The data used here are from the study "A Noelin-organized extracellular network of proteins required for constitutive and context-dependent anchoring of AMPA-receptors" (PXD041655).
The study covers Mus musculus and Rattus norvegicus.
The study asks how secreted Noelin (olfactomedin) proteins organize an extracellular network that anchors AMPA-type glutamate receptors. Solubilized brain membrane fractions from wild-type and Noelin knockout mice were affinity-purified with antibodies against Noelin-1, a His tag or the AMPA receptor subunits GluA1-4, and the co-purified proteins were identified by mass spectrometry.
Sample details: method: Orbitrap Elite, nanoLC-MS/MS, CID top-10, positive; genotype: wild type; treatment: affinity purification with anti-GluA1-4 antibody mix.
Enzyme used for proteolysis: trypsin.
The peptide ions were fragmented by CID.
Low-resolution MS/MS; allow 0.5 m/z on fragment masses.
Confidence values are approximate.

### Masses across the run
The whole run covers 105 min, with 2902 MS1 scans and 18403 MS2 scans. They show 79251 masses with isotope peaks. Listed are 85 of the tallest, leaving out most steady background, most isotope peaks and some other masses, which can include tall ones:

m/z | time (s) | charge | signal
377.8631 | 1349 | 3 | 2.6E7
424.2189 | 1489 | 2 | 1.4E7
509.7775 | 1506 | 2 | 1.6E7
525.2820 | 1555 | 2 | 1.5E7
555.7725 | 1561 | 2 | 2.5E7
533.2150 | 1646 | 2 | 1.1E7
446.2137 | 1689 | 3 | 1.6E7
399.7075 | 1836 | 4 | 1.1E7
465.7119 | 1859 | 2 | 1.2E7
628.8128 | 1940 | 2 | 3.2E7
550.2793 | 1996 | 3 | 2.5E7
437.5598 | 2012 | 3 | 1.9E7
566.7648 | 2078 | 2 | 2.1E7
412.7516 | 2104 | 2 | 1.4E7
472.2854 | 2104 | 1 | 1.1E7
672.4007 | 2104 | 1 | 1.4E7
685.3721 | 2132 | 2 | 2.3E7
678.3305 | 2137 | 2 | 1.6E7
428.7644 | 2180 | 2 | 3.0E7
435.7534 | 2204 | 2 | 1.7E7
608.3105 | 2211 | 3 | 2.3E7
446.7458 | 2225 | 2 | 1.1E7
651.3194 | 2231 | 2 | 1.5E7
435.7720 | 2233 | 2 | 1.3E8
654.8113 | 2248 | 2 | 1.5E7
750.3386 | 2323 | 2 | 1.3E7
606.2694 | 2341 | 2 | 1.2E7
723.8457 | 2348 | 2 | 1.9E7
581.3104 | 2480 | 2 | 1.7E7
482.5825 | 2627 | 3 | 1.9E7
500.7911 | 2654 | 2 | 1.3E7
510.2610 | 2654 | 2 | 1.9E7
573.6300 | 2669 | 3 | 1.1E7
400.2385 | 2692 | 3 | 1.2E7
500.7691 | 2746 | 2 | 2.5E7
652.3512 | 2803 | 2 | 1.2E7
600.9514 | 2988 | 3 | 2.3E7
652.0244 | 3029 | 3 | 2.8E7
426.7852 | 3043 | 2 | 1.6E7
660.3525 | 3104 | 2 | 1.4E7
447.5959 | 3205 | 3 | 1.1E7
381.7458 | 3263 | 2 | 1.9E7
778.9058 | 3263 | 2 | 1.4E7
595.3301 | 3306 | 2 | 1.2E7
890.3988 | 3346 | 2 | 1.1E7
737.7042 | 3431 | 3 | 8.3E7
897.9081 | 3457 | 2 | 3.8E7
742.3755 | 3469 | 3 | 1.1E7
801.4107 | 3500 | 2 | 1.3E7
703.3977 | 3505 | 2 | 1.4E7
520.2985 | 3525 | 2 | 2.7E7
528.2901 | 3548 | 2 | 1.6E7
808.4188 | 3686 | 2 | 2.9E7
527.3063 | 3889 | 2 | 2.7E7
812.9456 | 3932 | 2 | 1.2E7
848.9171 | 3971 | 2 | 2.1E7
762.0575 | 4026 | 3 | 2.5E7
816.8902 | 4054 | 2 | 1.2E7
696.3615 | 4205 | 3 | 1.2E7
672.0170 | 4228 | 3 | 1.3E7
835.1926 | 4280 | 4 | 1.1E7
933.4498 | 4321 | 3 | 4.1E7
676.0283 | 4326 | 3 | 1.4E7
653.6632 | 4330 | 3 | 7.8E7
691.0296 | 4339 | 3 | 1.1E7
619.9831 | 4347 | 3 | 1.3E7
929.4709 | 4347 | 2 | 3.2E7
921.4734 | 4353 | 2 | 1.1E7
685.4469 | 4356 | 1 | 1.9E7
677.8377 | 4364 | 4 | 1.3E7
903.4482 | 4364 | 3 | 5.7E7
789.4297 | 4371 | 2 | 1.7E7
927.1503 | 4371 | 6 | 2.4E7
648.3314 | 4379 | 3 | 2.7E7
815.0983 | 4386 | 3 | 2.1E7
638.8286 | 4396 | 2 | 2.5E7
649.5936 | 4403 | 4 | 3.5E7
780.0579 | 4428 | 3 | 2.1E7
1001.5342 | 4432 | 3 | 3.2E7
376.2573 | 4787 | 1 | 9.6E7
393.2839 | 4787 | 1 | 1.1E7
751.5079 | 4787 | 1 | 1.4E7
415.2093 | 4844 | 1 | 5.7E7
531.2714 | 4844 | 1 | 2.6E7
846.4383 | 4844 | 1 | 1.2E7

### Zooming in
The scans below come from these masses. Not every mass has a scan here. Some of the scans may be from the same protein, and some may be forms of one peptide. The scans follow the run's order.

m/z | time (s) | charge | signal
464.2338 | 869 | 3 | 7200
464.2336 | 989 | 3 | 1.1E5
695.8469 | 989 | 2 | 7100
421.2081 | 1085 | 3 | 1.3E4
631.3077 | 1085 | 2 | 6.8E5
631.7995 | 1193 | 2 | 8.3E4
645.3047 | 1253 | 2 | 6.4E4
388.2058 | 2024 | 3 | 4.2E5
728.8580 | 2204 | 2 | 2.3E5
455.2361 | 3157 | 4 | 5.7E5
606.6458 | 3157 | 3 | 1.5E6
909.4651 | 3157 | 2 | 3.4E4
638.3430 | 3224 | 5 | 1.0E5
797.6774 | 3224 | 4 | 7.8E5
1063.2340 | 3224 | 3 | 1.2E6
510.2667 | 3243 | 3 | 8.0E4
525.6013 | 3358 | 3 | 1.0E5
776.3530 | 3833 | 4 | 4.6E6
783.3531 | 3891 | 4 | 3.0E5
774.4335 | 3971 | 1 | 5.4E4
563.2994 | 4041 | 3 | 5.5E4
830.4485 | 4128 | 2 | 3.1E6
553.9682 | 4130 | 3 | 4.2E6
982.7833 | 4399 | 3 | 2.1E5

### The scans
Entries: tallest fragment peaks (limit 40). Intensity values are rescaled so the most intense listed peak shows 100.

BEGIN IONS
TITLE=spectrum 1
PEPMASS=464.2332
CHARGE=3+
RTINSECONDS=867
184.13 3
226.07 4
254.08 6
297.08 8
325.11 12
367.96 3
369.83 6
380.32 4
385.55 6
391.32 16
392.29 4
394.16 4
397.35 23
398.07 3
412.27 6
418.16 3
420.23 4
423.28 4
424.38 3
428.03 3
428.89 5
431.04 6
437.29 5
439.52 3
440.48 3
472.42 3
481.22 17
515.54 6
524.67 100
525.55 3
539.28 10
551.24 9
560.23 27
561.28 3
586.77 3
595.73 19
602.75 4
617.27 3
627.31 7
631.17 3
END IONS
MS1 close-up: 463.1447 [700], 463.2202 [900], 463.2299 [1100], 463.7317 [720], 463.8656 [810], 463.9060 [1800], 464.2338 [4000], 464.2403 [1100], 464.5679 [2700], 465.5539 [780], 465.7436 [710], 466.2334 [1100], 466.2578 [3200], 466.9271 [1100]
ID: EAAASNTNTLN[+0.9840]RK
P(correct): 75%
Lower-ranked matches: EAAASNTN[+0.9840]TLNRK, probability 15%; EAAASN[+0.9840]TNTLNRK, probability 5%
The fragments leave the site open.
Source protein: Voltage-dependent calcium channel gamma-8 subunit (Cacng8, Q8VHW2)
Peak annotations for the leading candidate: 325.11 = b4-H2O, 418.16 = y3, 481.22 = y8^2, 524.67 = y9^2, 551.24 = y10-H2O^2, 560.23 = y10^2, 595.73 = y11^2

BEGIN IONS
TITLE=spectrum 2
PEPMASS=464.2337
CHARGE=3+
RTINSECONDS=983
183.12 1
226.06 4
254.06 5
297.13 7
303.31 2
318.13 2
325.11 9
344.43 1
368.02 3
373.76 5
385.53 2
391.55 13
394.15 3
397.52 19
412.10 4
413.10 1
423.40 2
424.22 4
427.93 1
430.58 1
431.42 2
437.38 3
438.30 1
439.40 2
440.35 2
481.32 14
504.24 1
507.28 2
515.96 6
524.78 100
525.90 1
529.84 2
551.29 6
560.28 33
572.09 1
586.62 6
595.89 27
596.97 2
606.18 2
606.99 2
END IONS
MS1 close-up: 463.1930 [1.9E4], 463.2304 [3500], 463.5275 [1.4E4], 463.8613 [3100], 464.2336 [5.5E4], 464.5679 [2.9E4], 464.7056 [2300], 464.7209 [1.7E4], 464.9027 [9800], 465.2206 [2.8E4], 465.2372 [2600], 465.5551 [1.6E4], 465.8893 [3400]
ID: EAAASNTN[+0.9840]TLNRK
P(correct): 50%
Lower-ranked matches: EAAASNTNTLN[+0.9840]RK, probability 40%
The fragments leave the site open.
Source protein: Voltage-dependent calcium channel gamma-8 subunit (Cacng8, Q8VHW2)
Peak annotations for the leading candidate: 303.31 = y2, 325.11 = b4-H2O, 373.76 = y6^2, 391.55 = y11-H2O^3, 397.52 = y11^3, 412.10 = b5-H2O, 413.10 = b5-H2O M+1, 424.22 = y7^2, 431.42 = b9^2, 481.32 = y8^2, 524.78 = y9^2, 560.28 = y10^2, 595.89 = y11^2

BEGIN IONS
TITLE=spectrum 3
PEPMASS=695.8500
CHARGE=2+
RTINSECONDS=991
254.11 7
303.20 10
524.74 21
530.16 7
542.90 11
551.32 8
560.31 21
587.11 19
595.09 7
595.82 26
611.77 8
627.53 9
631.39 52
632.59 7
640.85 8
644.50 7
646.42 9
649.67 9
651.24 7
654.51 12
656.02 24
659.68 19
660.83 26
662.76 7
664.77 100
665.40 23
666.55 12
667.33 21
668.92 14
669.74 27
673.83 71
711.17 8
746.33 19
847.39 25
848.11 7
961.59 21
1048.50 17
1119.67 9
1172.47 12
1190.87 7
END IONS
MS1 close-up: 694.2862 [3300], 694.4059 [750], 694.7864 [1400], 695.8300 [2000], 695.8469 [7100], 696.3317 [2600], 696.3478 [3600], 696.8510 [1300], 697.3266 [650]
ID: EAAASNTNTLN[+0.9840]RK
P(correct): 70%
Lower-ranked matches: EAAASNTN[+0.9840]TLNRK, probability 25%
The fragments leave the site open.
Source protein: Voltage-dependent calcium channel gamma-8 subunit (Cacng8, Q8VHW2)
Peak annotations for the leading candidate: 254.11 = b3-H2O, 303.20 = y2, 524.74 = y9^2, 551.32 = y10-H2O^2, 560.31 = y10^2, 595.82 = y11^2, 631.39 = y12^2, 746.33 = y6, 847.39 = y7, 961.59 = y8, 1048.50 = y9, 1119.67 = y10, 1172.47 = y11-H2O

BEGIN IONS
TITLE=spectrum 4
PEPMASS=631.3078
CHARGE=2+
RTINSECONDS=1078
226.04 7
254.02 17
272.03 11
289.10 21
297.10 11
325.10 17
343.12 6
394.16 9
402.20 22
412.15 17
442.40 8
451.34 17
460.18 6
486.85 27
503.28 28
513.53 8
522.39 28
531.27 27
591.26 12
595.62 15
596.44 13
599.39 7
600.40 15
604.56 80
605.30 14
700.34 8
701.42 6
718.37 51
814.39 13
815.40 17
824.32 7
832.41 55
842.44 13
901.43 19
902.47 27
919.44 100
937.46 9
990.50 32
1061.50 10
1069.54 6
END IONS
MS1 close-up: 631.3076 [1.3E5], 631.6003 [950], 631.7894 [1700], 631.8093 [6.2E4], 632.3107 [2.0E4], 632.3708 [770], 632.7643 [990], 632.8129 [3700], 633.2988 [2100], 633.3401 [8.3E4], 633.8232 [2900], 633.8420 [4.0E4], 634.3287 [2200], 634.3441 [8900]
ID: EAAASNTNTLNR
P(correct): 99%
Source protein: Voltage-dependent calcium channel gamma-8 subunit (Cacng8, Q8VHW2)
Peak annotations: 254.02 = b3-H2O, 272.03 = b3, 289.10 = y2, 325.10 = b4-H2O, 343.12 = b4, 402.20 = y3, 412.15 = b5-H2O, 451.34 = y8-H2O^2, 460.18 = y8^2, 486.85 = y9-H2O^2, 503.28 = y4, 522.39 = y10-H2O^2, 531.27 = y10^2, 599.39 = y5-H2O, 700.34 = y6-H2O, 718.37 = y6, 814.39 = y7-H2O, 815.40 = y7-NH3, 832.41 = y7, 842.44 = b9-H2O, 901.43 = y8-H2O, 902.47 = y8-NH3, 919.44 = y8, 990.50 = y9, 1061.50 = y10, 1069.54 = b11-H2O

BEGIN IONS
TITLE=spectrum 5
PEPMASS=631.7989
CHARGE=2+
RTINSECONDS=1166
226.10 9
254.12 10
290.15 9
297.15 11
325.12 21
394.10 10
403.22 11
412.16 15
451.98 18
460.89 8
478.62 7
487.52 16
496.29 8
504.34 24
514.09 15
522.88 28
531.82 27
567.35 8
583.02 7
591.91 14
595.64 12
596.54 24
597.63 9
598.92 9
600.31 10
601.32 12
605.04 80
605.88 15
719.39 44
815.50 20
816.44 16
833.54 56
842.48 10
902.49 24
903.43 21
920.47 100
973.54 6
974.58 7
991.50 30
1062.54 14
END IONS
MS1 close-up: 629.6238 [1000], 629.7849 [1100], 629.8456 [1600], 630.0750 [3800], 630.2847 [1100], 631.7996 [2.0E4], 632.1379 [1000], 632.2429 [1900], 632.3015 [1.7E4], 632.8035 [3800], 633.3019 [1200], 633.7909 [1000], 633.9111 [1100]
ID: EAAASNTNTLN[+0.9840]R
P(correct): 99%
Source protein: Voltage-dependent calcium channel gamma-8 subunit (Cacng8, Q8VHW2)
Peak annotations: 254.12 = b3-H2O, 290.15 = y2, 325.12 = b4-H2O, 403.22 = y3, 412.16 = b5-H2O, 460.89 = y8^2, 496.29 = y9^2, 504.34 = y4, 522.88 = y10-H2O^2, 531.82 = y10^2, 567.35 = y11^2, 600.31 = y5-H2O, 601.32 = y5-NH3, 719.39 = y6, 815.50 = y7-H2O, 833.54 = y7, 842.48 = b9-H2O, 902.49 = y8-H2O, 920.47 = y8, 974.58 = y9-NH3, 991.50 = y9, 1062.54 = y10

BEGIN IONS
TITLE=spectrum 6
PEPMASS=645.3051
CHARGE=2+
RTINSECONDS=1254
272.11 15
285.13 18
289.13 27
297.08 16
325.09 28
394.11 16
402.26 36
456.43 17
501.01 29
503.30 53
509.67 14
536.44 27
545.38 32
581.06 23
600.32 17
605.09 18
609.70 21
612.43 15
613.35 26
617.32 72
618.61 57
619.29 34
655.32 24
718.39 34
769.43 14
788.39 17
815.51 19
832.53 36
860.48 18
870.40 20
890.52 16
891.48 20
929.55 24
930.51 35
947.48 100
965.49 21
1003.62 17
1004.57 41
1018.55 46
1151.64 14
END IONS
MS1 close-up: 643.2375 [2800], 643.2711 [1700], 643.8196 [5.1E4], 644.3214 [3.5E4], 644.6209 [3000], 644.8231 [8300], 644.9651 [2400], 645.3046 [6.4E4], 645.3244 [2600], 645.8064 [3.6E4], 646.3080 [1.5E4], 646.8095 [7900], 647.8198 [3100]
Relative to scan 4, the neutral mass is about 27.99 Da heavier. Shared peaks include scan 4's b3, y2, y3, y4, y6 and y7. Shifted by that mass, divided by the ion's charge: that scan's y8 to 947.48, y9 to 1018.55, y10^2 to 545.38.
ID: EAAAS[+27.9949]NTNTLNR
P(correct): 90%
Source protein: Voltage-dependent calcium channel gamma-8 subunit (Cacng8, Q8VHW2)
Peak annotations: 272.11 = b3, 289.13 = y2, 325.09 = b4-H2O, 402.26 = y3, 503.30 = y4, 509.67 = y9^2, 536.44 = y10-H2O^2, 545.38 = y10^2, 581.06 = y11^2, 600.32 = y5-NH3, 617.32 = y5, 655.32 = b7-H2O, 718.39 = y6, 832.53 = y7, 870.40 = b9-H2O, 947.48 = y8, 1018.55 = y9

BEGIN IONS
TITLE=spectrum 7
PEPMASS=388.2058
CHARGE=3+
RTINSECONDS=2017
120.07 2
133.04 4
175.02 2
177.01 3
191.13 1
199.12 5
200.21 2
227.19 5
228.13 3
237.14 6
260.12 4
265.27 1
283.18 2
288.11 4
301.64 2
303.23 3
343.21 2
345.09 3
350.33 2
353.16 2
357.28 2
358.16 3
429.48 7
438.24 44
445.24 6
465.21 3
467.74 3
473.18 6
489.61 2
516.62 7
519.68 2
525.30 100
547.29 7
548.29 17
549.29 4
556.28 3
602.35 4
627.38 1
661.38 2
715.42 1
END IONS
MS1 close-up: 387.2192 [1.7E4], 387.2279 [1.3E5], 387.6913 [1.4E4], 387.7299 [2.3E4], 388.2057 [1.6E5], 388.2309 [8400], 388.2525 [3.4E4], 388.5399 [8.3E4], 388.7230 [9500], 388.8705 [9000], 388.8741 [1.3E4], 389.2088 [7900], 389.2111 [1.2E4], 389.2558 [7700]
ID: IC[+71.0371]C[+57.0215]LEGLKR
P(correct): 75%
Lower-ranked matches: other, probability 25%
Source protein: Voltage-dependent calcium channel gamma-8 subunit (Cacng8, Q8VHW2), if the peptide is right
Peak annotations: 175.02 = y1, 237.14 = y4^2, 260.12 = a2, 288.11 = b2, 303.23 = y2, 358.16 = y6^2, 438.24 = y7^2, 473.18 = y4, 525.30 = y8^2, 602.35 = y5, 715.42 = y6

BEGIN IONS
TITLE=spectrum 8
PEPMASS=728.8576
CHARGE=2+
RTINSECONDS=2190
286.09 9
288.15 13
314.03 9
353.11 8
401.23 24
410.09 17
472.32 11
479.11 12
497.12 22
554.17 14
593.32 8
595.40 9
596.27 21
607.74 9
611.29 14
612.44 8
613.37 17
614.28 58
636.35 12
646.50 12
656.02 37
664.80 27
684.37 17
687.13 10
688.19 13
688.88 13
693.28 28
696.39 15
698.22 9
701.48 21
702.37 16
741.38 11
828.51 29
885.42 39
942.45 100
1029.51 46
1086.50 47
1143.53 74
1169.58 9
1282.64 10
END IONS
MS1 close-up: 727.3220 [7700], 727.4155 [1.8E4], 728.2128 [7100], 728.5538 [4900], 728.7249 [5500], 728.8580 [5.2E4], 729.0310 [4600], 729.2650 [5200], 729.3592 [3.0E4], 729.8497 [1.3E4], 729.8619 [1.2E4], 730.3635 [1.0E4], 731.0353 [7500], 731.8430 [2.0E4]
ID: AGGGAGGSGGSGPS[+27.9949]AILR
P(correct): 85%
Lower-ranked matches: other, probability 15%
Source protein: Voltage-dependent calcium channel gamma-8 subunit (Cacng8, Q8VHW2)
Peak annotations: 286.09 = a5, 288.15 = y2, 314.03 = b5, 353.11 = b6-H2O, 401.23 = y3, 410.09 = b7-H2O, 472.32 = y4, 497.12 = b8-H2O, 554.17 = b9-H2O, 607.74 = y14^2, 611.29 = b10-H2O, 636.35 = y15^2, 656.02 = y16-H2O^2, 664.80 = y16^2, 684.37 = y6, 693.28 = y17^2, 698.22 = b11-H2O, 741.38 = y7, 828.51 = y8, 885.42 = y9, 942.45 = y10, 1029.51 = y11, 1086.50 = y12, 1143.53 = y13, 1169.58 = b16, 1282.64 = b17

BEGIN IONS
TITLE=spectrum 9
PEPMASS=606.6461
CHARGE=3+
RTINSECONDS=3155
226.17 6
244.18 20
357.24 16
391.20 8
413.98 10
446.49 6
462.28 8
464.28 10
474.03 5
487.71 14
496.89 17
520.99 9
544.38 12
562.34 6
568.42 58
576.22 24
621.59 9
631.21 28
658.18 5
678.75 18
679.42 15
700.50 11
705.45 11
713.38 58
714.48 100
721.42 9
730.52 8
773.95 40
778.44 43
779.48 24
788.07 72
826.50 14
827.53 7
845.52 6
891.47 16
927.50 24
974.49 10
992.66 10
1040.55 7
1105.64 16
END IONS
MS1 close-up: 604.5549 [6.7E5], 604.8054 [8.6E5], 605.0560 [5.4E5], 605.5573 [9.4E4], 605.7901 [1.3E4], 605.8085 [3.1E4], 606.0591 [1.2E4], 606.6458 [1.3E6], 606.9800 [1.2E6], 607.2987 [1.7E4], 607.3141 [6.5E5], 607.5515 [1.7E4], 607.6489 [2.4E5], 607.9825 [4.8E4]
ID: DRGSSAGFLTLHNAFPK
P(correct): 99%
Source protein: Voltage-dependent calcium channel gamma-8 subunit (Cacng8, Q8VHW2)
Peak annotations: 226.17 = y2-H2O, 244.18 = y2, 357.24 = y6^2, 391.20 = y3, 413.98 = y7^2, 446.49 = b9^2, 462.28 = y4, 464.28 = y8^2, 487.71 = b10-H2O^2, 496.89 = b10^2, 520.99 = y9^2, 544.38 = b11-H2O^2, 568.42 = y16^3, 576.22 = y5, 631.21 = b7, 678.75 = b13^2, 705.45 = b14-H2O^2, 713.38 = y6, 714.48 = b14^2, 773.95 = y15^2, 778.44 = b8, 779.48 = b8 M+1, 788.07 = b15^2, 826.50 = y7, 891.47 = b9, 927.50 = y8, 974.49 = b10-H2O, 1040.55 = y9, 1105.64 = b11

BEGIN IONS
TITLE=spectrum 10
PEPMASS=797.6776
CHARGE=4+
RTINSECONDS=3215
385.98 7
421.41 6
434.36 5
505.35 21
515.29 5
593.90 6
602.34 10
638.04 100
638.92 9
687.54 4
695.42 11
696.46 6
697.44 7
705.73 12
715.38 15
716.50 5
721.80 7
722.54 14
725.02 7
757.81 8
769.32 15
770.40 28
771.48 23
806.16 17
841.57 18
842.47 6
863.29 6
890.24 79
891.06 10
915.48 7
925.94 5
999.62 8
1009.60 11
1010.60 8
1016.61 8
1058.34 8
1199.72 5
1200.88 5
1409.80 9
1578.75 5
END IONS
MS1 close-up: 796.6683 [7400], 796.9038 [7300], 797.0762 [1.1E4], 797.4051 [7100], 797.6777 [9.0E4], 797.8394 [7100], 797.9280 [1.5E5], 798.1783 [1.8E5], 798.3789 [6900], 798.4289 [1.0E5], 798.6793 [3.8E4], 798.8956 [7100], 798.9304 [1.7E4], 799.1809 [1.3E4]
ID: EAASGVTVTVTGPPAAPAPAPAPPAPAAPAPGTLSK
P(correct): 90%
Source protein: Voltage-dependent calcium channel gamma-8 subunit (Cacng8, Q8VHW2)
Peak annotations: 385.98 = y8^2, 421.41 = y9^2, 505.35 = y5, 515.29 = b6, 602.34 = y6, 638.04 = y14^2, 697.44 = b8-H2O, 715.38 = b8, 716.50 = b8 M+1, 770.40 = y8, 806.16 = y18^2, 841.57 = y9 or y19^2, 890.24 = y20^2, 915.48 = b10, 1009.60 = y11, 1010.60 = y11 M+1, 1016.61 = b11, 1058.34 = y24^2, 1200.88 = b28-H2O^2, 1409.80 = b16

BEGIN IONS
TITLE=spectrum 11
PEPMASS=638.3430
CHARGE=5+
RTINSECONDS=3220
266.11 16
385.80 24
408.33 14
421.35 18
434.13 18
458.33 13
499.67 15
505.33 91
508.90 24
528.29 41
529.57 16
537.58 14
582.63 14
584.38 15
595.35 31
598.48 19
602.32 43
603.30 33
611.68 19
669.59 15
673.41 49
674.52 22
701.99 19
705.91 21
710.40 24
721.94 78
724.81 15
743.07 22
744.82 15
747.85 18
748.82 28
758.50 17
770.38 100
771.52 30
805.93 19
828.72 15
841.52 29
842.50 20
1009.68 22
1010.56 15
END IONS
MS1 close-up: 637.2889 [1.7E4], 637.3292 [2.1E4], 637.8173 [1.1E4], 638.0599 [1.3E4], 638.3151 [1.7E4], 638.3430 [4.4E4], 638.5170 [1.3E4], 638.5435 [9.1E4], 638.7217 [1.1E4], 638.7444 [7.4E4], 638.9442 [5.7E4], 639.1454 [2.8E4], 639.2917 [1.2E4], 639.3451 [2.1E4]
The same neutral mass as scan 10, in a different charge state and at about the same time. The peaks in common include scan 10's y5, y6, y8, y8^2, y9^2 and y18^2.
ID: EAASGVTVTVTGPPAAPAPAPAPPAPAAPAPGTLSK
P(correct): 60%
Lower-ranked matches: other, probability 40%
Source protein: Voltage-dependent calcium channel gamma-8 subunit (Cacng8, Q8VHW2), if the peptide is right
Peak annotations: 385.80 = y8^2, 421.35 = y9^2, 505.33 = y5, 584.38 = y6-H2O, 602.32 = y6, 673.41 = y7, 674.52 = y7 M+1, 721.94 = y16^2, 770.38 = y8, 771.52 = y8 M+1, 805.93 = y18^2, 841.52 = y9, 842.50 = y9 M+1, 1009.68 = y11 or y23^2

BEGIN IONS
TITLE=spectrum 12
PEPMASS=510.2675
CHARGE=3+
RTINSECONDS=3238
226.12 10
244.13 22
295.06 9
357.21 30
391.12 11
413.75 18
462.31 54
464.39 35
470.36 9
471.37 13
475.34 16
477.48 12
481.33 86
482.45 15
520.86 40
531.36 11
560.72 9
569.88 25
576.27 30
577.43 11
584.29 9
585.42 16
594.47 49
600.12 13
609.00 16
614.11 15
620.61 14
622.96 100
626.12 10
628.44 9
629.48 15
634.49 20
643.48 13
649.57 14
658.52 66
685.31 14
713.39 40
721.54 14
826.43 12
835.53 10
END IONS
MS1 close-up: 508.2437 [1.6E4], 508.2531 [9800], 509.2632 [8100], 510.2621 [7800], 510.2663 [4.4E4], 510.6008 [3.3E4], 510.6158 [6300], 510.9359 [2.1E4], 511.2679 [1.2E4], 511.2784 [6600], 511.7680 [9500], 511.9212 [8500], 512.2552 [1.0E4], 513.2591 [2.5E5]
ID: GS[-18.0106]SAGFLTLHNAFPK
P(correct): 45%
Lower-ranked matches: GSS[-18.0106]AGFLTLHNAFPK, probability 45%
The fragments leave the site open.
Source protein: Voltage-dependent calcium channel gamma-8 subunit (Cacng8, Q8VHW2)
Peak annotations for the leading candidate: 226.12 = y2-H2O, 244.13 = y2, 357.21 = y6^2, 391.12 = y3, 413.75 = y7^2, 462.31 = y4, 464.39 = y8^2, 477.48 = b10^2, 520.86 = y9^2, 569.88 = b12^2, 576.27 = y5, 577.43 = y5 M+1, 584.29 = b7-H2O, 594.47 = y10^2, 622.96 = y11^2, 634.49 = b13-H2O^2, 643.48 = b13^2, 658.52 = y12^2, 713.39 = y6, 826.43 = y7

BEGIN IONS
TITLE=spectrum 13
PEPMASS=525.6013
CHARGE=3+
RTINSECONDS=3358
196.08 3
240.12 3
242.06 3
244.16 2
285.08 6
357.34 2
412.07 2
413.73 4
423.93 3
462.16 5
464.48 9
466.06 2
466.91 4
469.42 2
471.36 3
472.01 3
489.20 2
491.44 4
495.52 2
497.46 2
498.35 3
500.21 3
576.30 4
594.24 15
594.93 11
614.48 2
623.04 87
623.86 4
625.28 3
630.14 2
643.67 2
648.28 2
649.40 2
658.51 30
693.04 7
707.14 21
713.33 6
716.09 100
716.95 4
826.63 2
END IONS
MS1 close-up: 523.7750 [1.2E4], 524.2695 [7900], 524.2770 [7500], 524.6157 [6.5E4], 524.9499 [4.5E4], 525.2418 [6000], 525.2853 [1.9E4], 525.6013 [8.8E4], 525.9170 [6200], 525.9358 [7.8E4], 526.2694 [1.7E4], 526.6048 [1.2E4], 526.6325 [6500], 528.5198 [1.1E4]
Compared with scan 9, the neutral mass is about 243.13 Da lighter. The peaks in common include that scan's y2, y4, y5, y6, y7^2 and y8^2. Moved by the same mass: scan 9's b9 to 648.28 (b7 here).
ID: GSS[+27.9949]AGFLTLHNAFPK
P(correct): 80%
Lower-ranked matches: [+27.9949]-GSSAGFLTLHNAFPK, probability 5%; other, probability 15%
The fragments leave the site open.
Source protein: Voltage-dependent calcium channel gamma-8 subunit (Cacng8, Q8VHW2)
Peak annotations for the leading candidate: 242.06 = b3-H2O, 244.16 = y2, 413.73 = y7^2, 462.16 = y4, 464.48 = y8^2, 500.21 = b10^2, 576.30 = y5, 594.24 = y10^2, 623.04 = y11^2, 648.28 = b7, 658.51 = y12^2, 707.14 = y13-H2O^2 or y13-NH3^2, 713.33 = y6, 716.09 = y13^2

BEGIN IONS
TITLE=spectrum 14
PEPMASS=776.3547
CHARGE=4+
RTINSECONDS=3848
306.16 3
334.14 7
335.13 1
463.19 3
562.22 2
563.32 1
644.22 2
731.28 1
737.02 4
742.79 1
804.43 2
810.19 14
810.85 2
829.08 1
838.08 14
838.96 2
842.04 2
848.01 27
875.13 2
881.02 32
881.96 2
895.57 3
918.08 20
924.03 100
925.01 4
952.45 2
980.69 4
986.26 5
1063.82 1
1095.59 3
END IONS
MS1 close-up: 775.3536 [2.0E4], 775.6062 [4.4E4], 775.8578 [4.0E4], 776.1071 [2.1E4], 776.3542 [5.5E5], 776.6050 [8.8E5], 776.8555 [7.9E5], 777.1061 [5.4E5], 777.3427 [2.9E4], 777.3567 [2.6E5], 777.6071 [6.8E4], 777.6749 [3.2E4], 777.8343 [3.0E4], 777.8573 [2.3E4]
ID: FWEVISDEHGIDPTGTYHGDSDLQLDR
P(correct): 90%
Source protein: Tubulin beta-5 chain (Tubb5, P99024)
Peak annotations: 306.16 = a2, 334.14 = b2, 463.19 = b3, 810.19 = y22^3, 838.08 = y15^2, 848.01 = y23^3, 881.02 = y24^3, 895.57 = y16^2, 918.08 = y25-H2O^3 or y25-NH3^3, 924.03 = y25^3, 980.69 = y18^2

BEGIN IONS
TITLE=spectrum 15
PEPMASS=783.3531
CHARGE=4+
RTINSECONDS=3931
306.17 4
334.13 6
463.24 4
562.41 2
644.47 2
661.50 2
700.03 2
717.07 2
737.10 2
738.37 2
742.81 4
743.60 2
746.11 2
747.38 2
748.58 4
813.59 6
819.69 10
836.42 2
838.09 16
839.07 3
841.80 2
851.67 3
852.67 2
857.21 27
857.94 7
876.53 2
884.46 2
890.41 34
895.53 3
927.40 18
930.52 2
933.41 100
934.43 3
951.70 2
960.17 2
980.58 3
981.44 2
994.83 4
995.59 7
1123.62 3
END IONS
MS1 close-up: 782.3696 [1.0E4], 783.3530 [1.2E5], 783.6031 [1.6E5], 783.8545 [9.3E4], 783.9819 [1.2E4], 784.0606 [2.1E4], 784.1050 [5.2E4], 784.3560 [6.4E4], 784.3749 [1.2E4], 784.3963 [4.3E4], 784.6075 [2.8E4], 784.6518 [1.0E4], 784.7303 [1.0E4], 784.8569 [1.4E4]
Compared with scan 14, the neutral mass is about 27.99 Da heavier. Recurring here: that scan's b2, b3, y15^2, y16^2 and y18^2. Moved by the same mass, divided by the ion's charge: scan 14's y22^3 to 819.69, y23^3 to 857.21, y24^3 to 890.41, y25^3 to 933.41.
ID: FWEVIS[+27.9949]DEHGIDPTGTYHGDSDLQLDR
P(correct): 75%
Lower-ranked matches: other, probability 25%
Source protein: Tubulin beta-5 chain (Tubb5, P99024), if the peptide is right
Peak annotations: 306.17 = a2, 334.13 = b2, 463.24 = b3, 742.81 = y20^3, 819.69 = y22^3, 838.09 = y15^2, 857.21 = y23^3, 890.41 = y24^3, 895.53 = y16^2, 927.40 = y25-H2O^3, 933.41 = y25^3, 980.58 = y18^2

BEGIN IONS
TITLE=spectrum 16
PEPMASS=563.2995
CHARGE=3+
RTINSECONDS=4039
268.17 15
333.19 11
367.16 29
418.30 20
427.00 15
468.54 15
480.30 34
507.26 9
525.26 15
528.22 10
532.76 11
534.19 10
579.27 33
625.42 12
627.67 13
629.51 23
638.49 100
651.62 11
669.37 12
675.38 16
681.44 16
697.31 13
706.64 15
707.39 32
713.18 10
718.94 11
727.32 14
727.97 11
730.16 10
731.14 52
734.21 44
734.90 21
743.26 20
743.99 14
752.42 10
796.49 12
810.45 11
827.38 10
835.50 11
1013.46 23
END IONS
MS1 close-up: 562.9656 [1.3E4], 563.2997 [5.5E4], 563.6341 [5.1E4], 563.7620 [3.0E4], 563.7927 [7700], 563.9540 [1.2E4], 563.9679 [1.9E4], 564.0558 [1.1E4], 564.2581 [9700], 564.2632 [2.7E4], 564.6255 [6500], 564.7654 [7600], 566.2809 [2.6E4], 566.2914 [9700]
ID: [+27.9949]-ALTVPELTQQVFDAK
P(correct): 50%
Lower-ranked matches: ALT[+27.9949]VPELTQQVFDAK, probability 30%; other, probability 20%
The fragments leave the site open.
Source protein: Tubulin beta-5 chain (Tubb5, P99024)
Peak annotations for the leading candidate: 333.19 = y3, 418.30 = y7^2 or b8-H2O^2, 480.30 = y4, 525.26 = y9^2, 579.27 = y5, 629.51 = y11-H2O^2, 638.49 = y11^2, 669.37 = b12-H2O^2, 707.39 = y6, 752.42 = b7, 835.50 = y7

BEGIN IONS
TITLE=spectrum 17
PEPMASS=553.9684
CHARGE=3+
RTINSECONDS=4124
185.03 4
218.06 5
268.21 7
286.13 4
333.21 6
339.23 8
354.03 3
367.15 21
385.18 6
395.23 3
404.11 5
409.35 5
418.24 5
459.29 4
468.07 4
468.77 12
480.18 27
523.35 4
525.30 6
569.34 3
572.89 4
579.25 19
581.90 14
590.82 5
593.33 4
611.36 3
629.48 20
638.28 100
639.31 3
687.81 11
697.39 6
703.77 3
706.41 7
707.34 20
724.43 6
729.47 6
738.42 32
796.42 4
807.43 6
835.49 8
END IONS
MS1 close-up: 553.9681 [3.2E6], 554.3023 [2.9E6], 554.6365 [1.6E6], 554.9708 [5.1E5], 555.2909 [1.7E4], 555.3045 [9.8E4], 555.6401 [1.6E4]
ID: ALTVPELTQQVFDAK
P(correct): 99%
Source protein: Tubulin beta-5 chain (Tubb5, P99024)
Peak annotations: 185.03 = b2, 218.06 = y2, 268.21 = b3-H2O, 286.13 = b3, 333.21 = y3, 367.15 = b4-H2O, 385.18 = b4, 418.24 = y7^2, 468.77 = y8^2, 480.18 = y4, 525.30 = y9^2, 579.25 = y5, 581.90 = b11-H2O^2, 590.82 = b11^2, 593.33 = b6-H2O, 611.36 = b6, 629.48 = y11-H2O^2, 638.28 = y11^2, 687.81 = y12^2, 706.41 = b7-H2O, 707.34 = y6, 724.43 = b7, 738.42 = y13^2, 807.43 = b8-H2O, 835.49 = y7

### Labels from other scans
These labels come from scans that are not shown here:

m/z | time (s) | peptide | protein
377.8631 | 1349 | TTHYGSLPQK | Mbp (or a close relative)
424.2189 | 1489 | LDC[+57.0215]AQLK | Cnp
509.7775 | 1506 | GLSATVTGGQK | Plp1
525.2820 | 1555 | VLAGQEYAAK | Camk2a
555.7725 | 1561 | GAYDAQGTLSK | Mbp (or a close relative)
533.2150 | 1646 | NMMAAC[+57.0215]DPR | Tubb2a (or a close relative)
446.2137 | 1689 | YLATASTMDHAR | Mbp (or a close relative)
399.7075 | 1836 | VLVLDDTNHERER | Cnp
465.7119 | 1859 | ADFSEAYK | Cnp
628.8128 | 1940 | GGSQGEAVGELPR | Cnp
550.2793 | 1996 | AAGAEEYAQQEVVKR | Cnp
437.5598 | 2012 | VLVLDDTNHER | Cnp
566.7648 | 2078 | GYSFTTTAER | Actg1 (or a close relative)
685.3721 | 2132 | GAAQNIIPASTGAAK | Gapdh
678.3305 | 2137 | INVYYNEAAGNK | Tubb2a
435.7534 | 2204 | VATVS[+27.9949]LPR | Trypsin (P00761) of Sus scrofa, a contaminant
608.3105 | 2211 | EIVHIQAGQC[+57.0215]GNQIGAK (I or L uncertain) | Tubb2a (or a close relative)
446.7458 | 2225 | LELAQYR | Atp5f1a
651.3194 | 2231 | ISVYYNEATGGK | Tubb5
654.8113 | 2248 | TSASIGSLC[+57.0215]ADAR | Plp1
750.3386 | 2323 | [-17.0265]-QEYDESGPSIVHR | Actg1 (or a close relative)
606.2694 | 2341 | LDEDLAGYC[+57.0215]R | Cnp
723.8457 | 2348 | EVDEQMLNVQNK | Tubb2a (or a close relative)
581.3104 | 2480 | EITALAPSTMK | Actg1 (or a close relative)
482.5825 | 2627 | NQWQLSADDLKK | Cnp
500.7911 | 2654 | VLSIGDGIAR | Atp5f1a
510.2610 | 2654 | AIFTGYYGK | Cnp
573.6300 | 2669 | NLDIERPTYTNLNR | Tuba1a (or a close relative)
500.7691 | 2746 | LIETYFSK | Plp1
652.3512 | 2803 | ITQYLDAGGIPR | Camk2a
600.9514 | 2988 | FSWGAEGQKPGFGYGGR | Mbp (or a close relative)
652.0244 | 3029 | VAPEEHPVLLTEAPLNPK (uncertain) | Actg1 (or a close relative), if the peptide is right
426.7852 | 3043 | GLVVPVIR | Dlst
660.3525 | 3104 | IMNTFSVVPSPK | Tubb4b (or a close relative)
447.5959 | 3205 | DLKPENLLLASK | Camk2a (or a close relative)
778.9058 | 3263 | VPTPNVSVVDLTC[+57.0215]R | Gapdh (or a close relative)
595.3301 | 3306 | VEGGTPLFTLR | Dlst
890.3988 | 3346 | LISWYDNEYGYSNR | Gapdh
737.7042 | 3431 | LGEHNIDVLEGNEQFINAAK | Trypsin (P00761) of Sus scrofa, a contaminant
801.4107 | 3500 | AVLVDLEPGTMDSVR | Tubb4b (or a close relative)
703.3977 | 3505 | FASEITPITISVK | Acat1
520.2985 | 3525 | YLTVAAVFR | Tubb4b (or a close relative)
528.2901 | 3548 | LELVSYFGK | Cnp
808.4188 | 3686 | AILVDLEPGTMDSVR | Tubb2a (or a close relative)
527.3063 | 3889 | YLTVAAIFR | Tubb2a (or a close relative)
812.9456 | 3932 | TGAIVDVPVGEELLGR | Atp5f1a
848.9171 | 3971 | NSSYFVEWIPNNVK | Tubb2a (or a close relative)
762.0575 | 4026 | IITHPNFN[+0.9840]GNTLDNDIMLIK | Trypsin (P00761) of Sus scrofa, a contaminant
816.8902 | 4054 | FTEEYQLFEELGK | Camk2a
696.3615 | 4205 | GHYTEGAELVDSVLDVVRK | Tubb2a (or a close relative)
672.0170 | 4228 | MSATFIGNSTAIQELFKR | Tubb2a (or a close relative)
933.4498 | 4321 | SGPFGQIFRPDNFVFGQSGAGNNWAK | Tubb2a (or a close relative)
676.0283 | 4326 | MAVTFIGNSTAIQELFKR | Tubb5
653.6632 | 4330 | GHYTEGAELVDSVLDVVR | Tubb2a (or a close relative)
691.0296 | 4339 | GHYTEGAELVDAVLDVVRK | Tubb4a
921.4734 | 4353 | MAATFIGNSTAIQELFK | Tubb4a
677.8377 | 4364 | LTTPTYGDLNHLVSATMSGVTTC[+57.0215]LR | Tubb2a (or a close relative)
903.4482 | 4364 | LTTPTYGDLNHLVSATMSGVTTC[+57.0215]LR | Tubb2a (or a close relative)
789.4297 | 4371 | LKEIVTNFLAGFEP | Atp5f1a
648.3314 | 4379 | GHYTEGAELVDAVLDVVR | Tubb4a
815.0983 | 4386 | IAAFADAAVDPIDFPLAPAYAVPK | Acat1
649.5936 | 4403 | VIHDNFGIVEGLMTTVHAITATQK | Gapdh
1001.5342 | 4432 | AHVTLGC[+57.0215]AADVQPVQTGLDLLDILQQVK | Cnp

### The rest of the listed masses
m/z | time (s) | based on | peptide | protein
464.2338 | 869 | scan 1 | EAAASNTNTLN[+0.9840]RK (site uncertain) | Cacng8
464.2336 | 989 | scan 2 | EAAASNTN[+0.9840]TLNRK (site uncertain) | Cacng8
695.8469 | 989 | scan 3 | EAAASNTNTLN[+0.9840]RK (site uncertain) | Cacng8
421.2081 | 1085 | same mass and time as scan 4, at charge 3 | EAAASNTNTLNR | Cacng8
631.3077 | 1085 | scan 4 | EAAASNTNTLNR | Cacng8
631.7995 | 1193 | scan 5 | EAAASNTNTLN[+0.9840]R | Cacng8
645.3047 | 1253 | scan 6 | EAAAS[+27.9949]NTNTLNR | Cacng8
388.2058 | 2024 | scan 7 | IC[+71.0371]C[+57.0215]LEGLKR (uncertain) | Cacng8, if the peptide is right
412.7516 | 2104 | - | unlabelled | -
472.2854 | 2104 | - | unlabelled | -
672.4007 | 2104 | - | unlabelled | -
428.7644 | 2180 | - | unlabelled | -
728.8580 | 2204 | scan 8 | AGGGAGGSGGSGPS[+27.9949]AILR | Cacng8
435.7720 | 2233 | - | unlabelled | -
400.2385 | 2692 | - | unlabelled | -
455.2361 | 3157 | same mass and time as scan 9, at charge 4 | DRGSSAGFLTLHNAFPK | Cacng8
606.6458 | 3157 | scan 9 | DRGSSAGFLTLHNAFPK | Cacng8
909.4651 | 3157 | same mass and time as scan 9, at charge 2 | DRGSSAGFLTLHNAFPK | Cacng8
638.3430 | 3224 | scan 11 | EAASGVTVTVTGPPAAPAPAPAPPAPAAPAPGTLSK (uncertain) | Cacng8, if the peptide is right
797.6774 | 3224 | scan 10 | EAASGVTVTVTGPPAAPAPAPAPPAPAAPAPGTLSK | Cacng8
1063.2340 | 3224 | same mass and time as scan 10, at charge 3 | EAASGVTVTVTGPPAAPAPAPAPPAPAAPAPGTLSK | Cacng8
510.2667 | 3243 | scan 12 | GS[-18.0106]SAGFLTLHNAFPK (site uncertain) | Cacng8
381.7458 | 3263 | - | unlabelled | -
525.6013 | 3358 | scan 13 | GSS[+27.9949]AGFLTLHNAFPK (site uncertain) | Cacng8
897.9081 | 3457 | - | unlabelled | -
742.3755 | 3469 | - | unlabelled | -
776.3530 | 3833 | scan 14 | FWEVISDEHGIDPTGTYHGDSDLQLDR | Tubb5
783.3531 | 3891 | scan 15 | FWEVIS[+27.9949]DEHGIDPTGTYHGDSDLQLDR (uncertain) | Tubb5, if the peptide is right
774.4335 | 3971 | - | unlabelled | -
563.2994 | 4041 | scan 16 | [+27.9949]-ALTVPELTQQVFDAK (site uncertain) | Tubb5
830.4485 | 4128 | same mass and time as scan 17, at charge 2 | ALTVPELTQQVFDAK | Tubb5
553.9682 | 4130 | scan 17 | ALTVPELTQQVFDAK | Tubb5
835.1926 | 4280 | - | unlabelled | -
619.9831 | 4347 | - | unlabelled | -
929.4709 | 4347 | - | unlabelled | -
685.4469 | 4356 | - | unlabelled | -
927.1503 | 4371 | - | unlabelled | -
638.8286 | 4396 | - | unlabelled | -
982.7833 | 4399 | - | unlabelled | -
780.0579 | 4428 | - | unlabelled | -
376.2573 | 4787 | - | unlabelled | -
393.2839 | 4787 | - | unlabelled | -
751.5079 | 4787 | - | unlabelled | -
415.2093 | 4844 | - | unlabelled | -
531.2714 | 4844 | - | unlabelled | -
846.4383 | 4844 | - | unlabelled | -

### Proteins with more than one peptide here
- Scans 1, 2, 3, 4, 5, 6, 8, 9, 10, 12 and 13: 6 peptides of Voltage-dependent calcium channel gamma-8 subunit (Cacng8, Q8VHW2). These scans cover residues 244-261 and 354-419 of its 423 residues. Scans 7 and 11 may belong here too.
- Scans 14, 16 and 17: 2 peptides of Tubulin beta-5 chain (Tubb5, P99024). These scans cover residues 20-46 and 283-297 of its 444 residues. Scan 15 may belong here too.